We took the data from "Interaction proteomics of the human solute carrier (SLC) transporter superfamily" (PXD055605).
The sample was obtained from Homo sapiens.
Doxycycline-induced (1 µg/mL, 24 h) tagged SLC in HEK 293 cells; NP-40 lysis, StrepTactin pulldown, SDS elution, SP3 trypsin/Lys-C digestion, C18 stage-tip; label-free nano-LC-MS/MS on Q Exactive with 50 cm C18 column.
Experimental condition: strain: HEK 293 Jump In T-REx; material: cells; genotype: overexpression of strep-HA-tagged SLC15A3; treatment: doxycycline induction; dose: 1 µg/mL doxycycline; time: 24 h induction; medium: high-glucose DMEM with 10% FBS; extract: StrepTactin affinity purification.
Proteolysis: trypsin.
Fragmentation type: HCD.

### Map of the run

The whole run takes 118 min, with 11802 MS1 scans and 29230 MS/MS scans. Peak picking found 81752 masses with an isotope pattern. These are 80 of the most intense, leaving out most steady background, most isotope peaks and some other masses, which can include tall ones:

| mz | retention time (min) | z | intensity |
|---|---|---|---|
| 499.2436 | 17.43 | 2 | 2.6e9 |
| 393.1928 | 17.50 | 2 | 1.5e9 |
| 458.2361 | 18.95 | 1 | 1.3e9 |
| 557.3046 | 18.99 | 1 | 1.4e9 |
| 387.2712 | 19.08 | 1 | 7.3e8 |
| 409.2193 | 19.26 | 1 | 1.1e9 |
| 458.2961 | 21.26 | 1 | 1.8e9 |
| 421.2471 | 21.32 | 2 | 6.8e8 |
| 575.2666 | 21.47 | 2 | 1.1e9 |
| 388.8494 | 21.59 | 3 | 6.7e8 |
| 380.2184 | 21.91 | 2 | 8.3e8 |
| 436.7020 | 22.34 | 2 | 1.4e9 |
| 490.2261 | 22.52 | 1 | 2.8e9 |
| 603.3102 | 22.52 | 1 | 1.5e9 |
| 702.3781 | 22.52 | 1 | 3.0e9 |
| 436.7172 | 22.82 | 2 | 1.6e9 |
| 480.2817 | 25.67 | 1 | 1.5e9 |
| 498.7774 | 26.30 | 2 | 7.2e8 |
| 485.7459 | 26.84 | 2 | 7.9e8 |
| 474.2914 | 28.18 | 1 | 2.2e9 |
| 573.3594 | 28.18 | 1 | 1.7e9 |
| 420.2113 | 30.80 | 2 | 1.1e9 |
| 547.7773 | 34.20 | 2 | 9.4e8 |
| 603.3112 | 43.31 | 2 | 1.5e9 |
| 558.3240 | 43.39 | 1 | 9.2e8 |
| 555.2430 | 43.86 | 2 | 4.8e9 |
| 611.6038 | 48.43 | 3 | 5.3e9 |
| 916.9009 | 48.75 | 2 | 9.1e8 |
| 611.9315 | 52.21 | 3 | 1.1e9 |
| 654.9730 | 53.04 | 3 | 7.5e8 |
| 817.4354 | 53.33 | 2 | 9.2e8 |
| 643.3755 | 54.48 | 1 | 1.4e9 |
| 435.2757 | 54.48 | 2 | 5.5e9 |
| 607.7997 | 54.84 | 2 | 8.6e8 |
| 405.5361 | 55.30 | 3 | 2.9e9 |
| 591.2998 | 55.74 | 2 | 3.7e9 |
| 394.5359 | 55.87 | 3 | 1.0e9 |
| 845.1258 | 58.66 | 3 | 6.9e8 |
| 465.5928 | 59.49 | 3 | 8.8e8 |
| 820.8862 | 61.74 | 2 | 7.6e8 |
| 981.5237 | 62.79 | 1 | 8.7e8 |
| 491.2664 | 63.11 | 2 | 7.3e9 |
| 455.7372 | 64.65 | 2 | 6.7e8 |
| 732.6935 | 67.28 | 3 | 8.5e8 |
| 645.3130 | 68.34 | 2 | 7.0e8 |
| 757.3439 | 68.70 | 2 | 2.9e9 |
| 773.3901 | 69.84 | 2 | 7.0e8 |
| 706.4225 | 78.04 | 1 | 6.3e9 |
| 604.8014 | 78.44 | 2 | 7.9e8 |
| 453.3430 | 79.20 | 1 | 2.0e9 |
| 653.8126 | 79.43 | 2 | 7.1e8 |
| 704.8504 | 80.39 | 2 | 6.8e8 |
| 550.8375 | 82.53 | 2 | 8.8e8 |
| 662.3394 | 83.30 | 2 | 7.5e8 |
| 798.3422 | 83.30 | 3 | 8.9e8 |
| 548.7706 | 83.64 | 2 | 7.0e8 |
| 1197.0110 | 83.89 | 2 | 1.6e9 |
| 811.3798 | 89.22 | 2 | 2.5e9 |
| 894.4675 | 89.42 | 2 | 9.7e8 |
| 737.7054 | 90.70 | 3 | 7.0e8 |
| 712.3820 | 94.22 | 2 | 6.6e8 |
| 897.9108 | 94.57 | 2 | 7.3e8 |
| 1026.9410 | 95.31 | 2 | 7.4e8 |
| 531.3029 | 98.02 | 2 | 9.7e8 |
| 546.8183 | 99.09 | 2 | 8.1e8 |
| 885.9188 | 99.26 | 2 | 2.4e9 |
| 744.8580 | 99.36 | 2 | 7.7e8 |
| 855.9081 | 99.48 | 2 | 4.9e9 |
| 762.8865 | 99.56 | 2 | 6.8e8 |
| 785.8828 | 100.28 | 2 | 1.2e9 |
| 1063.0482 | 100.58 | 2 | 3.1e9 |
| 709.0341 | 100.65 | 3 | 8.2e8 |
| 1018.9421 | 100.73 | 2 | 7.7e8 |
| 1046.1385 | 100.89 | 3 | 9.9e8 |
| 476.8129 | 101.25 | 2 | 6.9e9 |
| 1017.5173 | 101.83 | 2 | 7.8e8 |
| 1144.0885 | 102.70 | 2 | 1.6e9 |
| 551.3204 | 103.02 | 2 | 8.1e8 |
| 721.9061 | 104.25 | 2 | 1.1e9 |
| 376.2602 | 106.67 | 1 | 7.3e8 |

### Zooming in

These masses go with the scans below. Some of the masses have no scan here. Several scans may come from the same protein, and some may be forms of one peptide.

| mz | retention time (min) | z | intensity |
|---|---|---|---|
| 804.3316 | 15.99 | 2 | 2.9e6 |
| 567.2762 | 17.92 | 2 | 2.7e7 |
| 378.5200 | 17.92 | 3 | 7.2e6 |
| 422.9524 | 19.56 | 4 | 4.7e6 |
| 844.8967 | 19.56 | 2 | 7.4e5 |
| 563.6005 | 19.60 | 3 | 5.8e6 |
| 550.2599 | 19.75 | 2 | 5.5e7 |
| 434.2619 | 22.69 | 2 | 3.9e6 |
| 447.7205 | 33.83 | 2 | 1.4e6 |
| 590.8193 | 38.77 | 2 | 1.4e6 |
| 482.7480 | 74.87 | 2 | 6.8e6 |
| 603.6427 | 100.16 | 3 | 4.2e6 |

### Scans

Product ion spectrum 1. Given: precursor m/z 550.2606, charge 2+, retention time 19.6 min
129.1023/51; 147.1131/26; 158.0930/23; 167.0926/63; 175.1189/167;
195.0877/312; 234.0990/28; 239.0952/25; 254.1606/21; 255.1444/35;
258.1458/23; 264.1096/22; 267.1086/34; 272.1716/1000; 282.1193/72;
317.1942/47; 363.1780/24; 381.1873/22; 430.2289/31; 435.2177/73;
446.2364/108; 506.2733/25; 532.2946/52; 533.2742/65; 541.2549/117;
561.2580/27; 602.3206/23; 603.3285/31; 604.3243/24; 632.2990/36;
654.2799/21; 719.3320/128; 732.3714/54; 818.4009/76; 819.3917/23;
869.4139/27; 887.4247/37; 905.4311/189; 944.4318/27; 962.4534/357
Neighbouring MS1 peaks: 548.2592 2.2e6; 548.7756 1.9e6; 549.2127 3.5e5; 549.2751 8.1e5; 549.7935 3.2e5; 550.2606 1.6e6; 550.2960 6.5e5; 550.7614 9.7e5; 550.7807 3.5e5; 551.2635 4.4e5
Peptide candidates:
1) HGSVSADEAAR: very high
From: Ceroid-lipofuscinosis neuronal protein 6 (CLN6, Q9NWW5)
Ions assigned: y10 (962.4534) | b2 (195.0877) | y9 (905.4311) | y1 (175.1189) | y7 (719.3320) | parent-18^2 (541.2549) | y4 (446.2364) | y8 (818.4009) | b3 (282.1193) | a2 (167.0926) | y3 (317.1942) | y9-18 (887.4247) | y6 (632.2990) | y5 (561.2580) | b4-18 (363.1780) | y1-17 (158.0930) | internal VSA (258.1458) | b3-18 (264.1096) | b4 (381.1873) | b7 (654.2799)

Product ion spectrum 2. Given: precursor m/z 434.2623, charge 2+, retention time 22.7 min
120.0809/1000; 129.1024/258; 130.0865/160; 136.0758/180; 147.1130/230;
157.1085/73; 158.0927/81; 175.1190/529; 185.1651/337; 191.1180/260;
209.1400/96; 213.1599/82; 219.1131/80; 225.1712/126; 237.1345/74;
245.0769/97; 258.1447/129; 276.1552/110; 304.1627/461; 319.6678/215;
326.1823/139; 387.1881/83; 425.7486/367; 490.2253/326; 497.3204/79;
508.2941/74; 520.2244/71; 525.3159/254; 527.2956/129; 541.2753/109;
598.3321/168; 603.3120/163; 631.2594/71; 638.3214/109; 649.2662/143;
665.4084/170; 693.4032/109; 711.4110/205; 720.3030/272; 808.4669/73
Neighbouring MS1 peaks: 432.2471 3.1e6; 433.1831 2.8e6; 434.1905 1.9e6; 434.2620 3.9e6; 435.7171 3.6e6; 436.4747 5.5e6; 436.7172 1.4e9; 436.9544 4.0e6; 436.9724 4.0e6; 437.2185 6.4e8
Peptide candidates:
1) RLAPSPAR: very high
From: Insulin receptor substrate 4 (IRS4, O14654)
Ions assigned: y1 (175.1190) | parent-17^2 (425.7486) | b5 (525.3159) | y7 (711.4110) | a7 (665.4084) | y6 (598.3321) | y3-17 (326.1823) | y5 (527.2956) | b7 (693.4032) | y1-17 (158.0927) | a5 (497.3204) | b5-17 (508.2941) | y1-18 (157.1085)

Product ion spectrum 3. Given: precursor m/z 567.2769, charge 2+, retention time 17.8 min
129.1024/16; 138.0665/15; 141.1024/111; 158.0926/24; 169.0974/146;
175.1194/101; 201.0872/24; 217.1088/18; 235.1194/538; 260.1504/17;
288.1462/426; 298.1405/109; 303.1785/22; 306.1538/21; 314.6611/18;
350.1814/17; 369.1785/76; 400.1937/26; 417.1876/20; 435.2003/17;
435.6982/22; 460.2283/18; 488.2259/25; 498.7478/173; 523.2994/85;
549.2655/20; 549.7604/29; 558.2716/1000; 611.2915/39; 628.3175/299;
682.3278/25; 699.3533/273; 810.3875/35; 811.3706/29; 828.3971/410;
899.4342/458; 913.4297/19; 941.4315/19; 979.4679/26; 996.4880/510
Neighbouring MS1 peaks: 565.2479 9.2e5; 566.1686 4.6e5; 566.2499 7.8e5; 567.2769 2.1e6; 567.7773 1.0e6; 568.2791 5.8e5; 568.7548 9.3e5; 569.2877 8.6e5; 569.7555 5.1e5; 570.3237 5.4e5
Peptide candidates:
1) HPAEAPNNGAR: very high
From: Insulin receptor substrate 4 (IRS4, O14654)
Ions assigned: parent-18^2 (558.2716) | b2 (235.1194) | y10 (996.4880) | y9 (899.4342) | b3-18 (288.1462) | y8 (828.3971) | y6 (628.3175) | y7 (699.3533) | y10^2 (498.7478) | internal PA (169.0974) | internal PA-28 (141.1024) | internal PAE (298.1405) | y1 (175.1194) | internal PAEA (369.1785) | y6-17 (611.2915) | y8-18 (810.3875) | y8-17 (811.3706) | y10-17 (979.4679) | y4-17 (400.1937) | y7-17 (682.3278) | b5-18 (488.2259) | y1-17 (158.0926) | internal AE (201.0872) | y3 (303.1785) | b9-18^2 (435.6982) | b3 (306.1538) | b4-18 (417.1876) | b10-18 (941.4315) | y6^2 (314.6611) | b2-18 (217.1088) | y7^2 (350.1814) | b4 (435.2003)

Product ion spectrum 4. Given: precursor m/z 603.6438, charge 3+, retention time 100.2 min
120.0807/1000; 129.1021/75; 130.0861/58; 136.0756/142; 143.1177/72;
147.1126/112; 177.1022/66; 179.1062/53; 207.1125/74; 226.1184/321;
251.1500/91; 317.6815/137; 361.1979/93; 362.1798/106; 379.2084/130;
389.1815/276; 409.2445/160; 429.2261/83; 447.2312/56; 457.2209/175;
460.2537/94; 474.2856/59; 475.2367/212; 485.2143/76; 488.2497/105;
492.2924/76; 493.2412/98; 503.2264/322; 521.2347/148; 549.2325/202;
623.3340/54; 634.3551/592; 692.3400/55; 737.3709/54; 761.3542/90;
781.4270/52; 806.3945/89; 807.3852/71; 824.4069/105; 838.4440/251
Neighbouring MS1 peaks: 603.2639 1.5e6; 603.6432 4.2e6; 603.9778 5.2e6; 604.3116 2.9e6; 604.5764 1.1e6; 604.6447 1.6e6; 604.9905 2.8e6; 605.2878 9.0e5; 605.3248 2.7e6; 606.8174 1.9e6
Peptide candidates:
1) QIHLMNSFGFPQYVK: very high
From: Origin recognition complex subunit 4 (ORC4, O43929)
Ions assigned: imm. F (120.0807) | y5 (634.3551) | internal PQ (226.1184) | internal PQY (389.1815) | y7 (838.4440) | y3 (409.2445) | imm. Y (136.0756) | y5^2 (317.6815) | b3 (379.2084) | y1 (147.1126) | b3-17 (362.1798) | b7 (824.4069) | internal PQYV (488.2497) | b3-18 (361.1979) | internal IH (251.1500) | b7-18 (806.3945) | b4 (492.2924) | y1-18 (129.1021) | b7-17 (807.3852) | b4-18 (474.2856) | y1-17 (130.0861) | b6 (737.3709) | b5 (623.3340) | y6 (781.4270)

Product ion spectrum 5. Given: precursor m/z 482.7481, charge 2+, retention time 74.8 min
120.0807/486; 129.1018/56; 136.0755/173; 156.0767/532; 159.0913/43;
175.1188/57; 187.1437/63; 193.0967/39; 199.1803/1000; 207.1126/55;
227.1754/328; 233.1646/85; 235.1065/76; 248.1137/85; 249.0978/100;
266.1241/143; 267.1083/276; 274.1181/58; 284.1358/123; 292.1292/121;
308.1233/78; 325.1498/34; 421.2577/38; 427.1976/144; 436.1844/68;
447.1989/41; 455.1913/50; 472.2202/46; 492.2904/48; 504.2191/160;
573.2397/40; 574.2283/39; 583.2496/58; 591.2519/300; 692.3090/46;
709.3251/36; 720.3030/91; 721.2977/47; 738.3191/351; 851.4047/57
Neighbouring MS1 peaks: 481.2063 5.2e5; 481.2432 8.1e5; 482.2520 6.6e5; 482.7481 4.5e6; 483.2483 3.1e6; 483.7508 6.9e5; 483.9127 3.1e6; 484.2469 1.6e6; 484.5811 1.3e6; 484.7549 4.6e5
Peptide candidates:
1) LLFSGYQH: very high
From: Ceroid-lipofuscinosis neuronal protein 6 (CLN6, Q9NWW5)
Ions assigned: a2 (199.1803) | y1 (156.0767) | imm. F (120.0807) | y6 (738.3191) | b2 (227.1754) | y5 (591.2519) | y2-17 (267.1083) | imm. Y (136.0755) | y4 (504.2191) | y2-18 (266.1241) | y2 (284.1358) | internal YQ (292.1292) | y6-18 (720.3030) | internal SGY (308.1233) | internal FS (235.1065) | internal SGYQ (436.1844) | y7 (851.4047) | internal FS-28 (207.1126) | internal FSGY (455.1913) | y6-17 (721.2977) | y3 (447.1989) | y5-18 (573.2397) | y5-17 (574.2283)

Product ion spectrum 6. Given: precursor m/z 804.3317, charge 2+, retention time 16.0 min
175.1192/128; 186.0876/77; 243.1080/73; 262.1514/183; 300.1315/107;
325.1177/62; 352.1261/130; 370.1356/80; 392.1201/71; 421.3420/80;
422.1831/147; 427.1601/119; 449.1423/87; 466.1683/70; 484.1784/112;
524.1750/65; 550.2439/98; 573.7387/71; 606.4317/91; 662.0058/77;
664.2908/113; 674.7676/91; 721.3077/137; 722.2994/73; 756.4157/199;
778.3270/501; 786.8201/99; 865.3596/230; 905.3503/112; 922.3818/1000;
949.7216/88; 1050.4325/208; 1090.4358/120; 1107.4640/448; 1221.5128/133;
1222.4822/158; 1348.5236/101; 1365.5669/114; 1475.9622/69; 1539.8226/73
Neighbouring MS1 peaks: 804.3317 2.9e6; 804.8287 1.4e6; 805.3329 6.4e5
Peptide candidates:
1) GGQGSNGQGSGGNQC(cam)SR: very high
From: Insulin receptor substrate 4 (IRS4, O14654)
Ions assigned: y9 (922.3818) | y7 (778.3270) | y11 (1107.4640) | y8 (865.3596) | y10 (1050.4325) | y2 (262.1514) | y3 (422.1831) | y6 (721.3077) | y12 (1221.5128) | y1 (175.1192) | y11-17 (1090.4358) | y14 (1365.5669) | y5 (664.2908) | b6-17 (484.1784) | y9-17 (905.3503) | b4 (300.1315) | y14-17 (1348.5236) | y4 (550.2439) | y14-17^2 (674.7676) | b5-17 (370.1356) | internal GQ (186.0876) | b3 (243.1080)

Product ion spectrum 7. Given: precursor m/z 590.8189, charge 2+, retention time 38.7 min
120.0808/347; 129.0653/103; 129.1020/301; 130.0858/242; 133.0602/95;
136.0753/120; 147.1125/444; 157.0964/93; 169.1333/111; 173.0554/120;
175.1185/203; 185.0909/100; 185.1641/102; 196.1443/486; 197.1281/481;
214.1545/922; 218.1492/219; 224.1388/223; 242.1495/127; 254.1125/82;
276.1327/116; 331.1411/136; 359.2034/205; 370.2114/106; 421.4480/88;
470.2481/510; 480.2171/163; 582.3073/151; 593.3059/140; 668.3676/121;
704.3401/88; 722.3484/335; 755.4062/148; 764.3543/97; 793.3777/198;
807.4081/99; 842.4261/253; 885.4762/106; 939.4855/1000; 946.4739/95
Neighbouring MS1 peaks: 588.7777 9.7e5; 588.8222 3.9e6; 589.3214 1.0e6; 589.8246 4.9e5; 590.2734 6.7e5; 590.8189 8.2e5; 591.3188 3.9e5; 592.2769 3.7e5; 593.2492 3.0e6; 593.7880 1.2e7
Peptide candidates:
1) QLPSSHALEAK: very high
From: Solute carrier family 35 member F5 (SLC35F5, Q8WV83)
Ions assigned: y9 (939.4855) | a2 (214.1545) | y9^2 (470.2481) | y1 (147.1125) | y1-18 (129.1020) | y8 (842.4261) | y1-17 (130.0858) | b2-18 (224.1388) | y2 (218.1492) | internal PSSHA (480.2171) | parent-17^2 (582.3073) | y7 (755.4062) | internal PSSHAL (593.3059) | b2 (242.1495) | y6 (668.3676) | internal PS (185.0909) | internal PS-28 (157.0964) | b7-17 (704.3401)

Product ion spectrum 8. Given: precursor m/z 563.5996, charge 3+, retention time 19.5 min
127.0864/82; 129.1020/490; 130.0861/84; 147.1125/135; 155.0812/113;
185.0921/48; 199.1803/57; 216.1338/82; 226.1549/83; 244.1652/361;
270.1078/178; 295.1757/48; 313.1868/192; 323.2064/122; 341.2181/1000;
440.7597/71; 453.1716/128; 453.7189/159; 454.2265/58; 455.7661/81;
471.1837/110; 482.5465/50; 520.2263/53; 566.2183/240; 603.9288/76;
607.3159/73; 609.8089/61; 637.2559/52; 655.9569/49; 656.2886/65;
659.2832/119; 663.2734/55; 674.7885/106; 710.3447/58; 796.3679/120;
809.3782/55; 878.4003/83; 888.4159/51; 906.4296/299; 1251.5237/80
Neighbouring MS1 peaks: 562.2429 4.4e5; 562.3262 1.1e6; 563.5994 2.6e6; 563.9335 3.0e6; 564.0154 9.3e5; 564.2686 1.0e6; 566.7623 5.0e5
Peptide candidates:
1) PGDGGSPSKPSDHEPPK: very high
From: Insulin receptor substrate 4 (IRS4, O14654)
Ions assigned: y3 (341.2181) | y1-18 (129.1020) | y2 (244.1652) | y8 (906.4296) | internal PSDHE (566.2183) | internal PSK (313.1868) | b3 (270.1078) | y8^2 (453.7189) | y1 (147.1125) | b6-18 (453.1716) | y3-18 (323.2064) | y16^2 (796.3679) | b2 (155.0812) | b6 (471.1837) | b14^2 (674.7885) | y1-17 (130.0861) | y2-18 (226.1549) | internal SK (216.1338) | a2 (127.0864) | y5 (607.3159) | y11^2 (609.8089) | y14^2 (710.3447) | y7 (809.3782) | internal PSDHEP (663.2734) | b8-18 (637.2559) | y8-18 (888.4159) | internal SP (185.0921) | internal PSK-18 (295.1757)

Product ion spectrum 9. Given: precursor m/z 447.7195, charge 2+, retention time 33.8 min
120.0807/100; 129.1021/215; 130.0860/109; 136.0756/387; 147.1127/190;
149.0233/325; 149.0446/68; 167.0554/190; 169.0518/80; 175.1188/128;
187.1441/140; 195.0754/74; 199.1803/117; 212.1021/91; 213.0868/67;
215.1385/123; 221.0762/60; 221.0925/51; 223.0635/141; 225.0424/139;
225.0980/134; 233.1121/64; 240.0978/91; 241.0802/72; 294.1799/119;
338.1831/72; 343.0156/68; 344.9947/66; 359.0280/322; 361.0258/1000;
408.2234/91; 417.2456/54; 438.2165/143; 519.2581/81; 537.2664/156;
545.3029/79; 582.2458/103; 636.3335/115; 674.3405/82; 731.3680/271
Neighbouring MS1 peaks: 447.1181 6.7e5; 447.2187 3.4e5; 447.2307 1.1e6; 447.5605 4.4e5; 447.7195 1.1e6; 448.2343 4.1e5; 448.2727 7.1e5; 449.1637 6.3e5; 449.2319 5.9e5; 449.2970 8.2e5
Peptide candidates:
1) QEVENFK as its M+1 isotope: high
Ions assigned: y1-18 (129.1021) | y1 (147.1127) | y4 (537.2664) | parent-18^2 (438.2165) | y2 (294.1799) | y5 (636.3335) | y1-17 (130.0860) | b5-18 (582.2458) | imm. F (120.0807) | b2-18 (240.0978) | y3 (408.2234) | y4-18 (519.2581) | b2-17 (241.0802)

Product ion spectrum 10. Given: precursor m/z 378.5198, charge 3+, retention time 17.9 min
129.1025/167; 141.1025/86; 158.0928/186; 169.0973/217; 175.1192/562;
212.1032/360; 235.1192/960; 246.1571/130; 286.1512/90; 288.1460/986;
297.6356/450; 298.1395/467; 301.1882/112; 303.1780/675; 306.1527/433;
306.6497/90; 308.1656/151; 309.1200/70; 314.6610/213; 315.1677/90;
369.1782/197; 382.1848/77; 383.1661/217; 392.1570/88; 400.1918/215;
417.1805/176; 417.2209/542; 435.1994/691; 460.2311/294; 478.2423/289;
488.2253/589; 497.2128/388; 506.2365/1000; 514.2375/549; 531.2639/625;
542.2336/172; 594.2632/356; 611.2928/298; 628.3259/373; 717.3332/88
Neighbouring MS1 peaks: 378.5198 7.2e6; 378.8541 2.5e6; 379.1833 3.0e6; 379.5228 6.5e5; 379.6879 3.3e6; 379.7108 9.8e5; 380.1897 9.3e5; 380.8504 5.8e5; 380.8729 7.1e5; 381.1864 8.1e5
Same neutral mass as scan 3, in a different charge state and at about the same time. Recurring here: scan 3's b2, b3, b4, y1, y3 and y6^2.
Peptide candidates:
1) HPAEAPNNGAR: very high
From: Insulin receptor substrate 4 (IRS4, O14654)
Ions assigned: b5 (506.2365) | b3-18 (288.1460) | b2 (235.1192) | b4 (435.1994) | y3 (303.1780) | y5 (531.2639) | b5-18 (488.2253) | y1 (175.1192) | y5-17 (514.2375) | y4 (417.2209) | internal PAE (298.1395) | b3 (306.1527) | internal PN (212.1032) | y6-17 (611.2928) | a5 (478.2423) | internal PA (169.0973) | internal PNNG (383.1661) | y4-17 (400.1918) | y6^2 (314.6610) | internal PAEA (369.1782) | y1-17 (158.0928) | y2 (246.1571) | y3-17 (286.1512) | b7 (717.3332) | internal PA-28 (141.1025)

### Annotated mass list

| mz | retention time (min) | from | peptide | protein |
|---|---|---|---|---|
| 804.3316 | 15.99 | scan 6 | GGQGSNGQGSGGNQC(cam)SR | IRS4 |
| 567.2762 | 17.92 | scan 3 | HPAEAPNNGAR | IRS4 |
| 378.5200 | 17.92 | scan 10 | HPAEAPNNGAR | IRS4 |
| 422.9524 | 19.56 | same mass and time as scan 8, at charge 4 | PGDGGSPSKPSDHEPPK | IRS4 |
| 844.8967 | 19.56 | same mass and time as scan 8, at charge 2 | PGDGGSPSKPSDHEPPK | IRS4 |
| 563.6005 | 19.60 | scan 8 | PGDGGSPSKPSDHEPPK | IRS4 |
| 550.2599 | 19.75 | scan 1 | HGSVSADEAAR | CLN6 |
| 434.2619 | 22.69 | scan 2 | RLAPSPAR | IRS4 |
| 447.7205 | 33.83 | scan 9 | QEVENFK as its M+1 isotope | - |
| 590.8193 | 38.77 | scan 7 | QLPSSHALEAK | SLC35F5 |
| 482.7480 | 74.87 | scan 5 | LLFSGYQH | CLN6 |
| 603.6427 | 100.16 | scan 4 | QIHLMNSFGFPQYVK | ORC4 |

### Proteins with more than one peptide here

- Scans 1 and 5: 2 peptides of Ceroid-lipofuscinosis neuronal protein 6 (CLN6, Q9NWW5). These scans cover residues 29-39 and 137-144 of its 311 residues.
- Scans 2, 3, 6, 8 and 10: 4 peptides of Insulin receptor substrate 4 (IRS4, O14654). These scans cover residues 435-442, 445-455, 531-547 and 867-883 of its 1257 residues.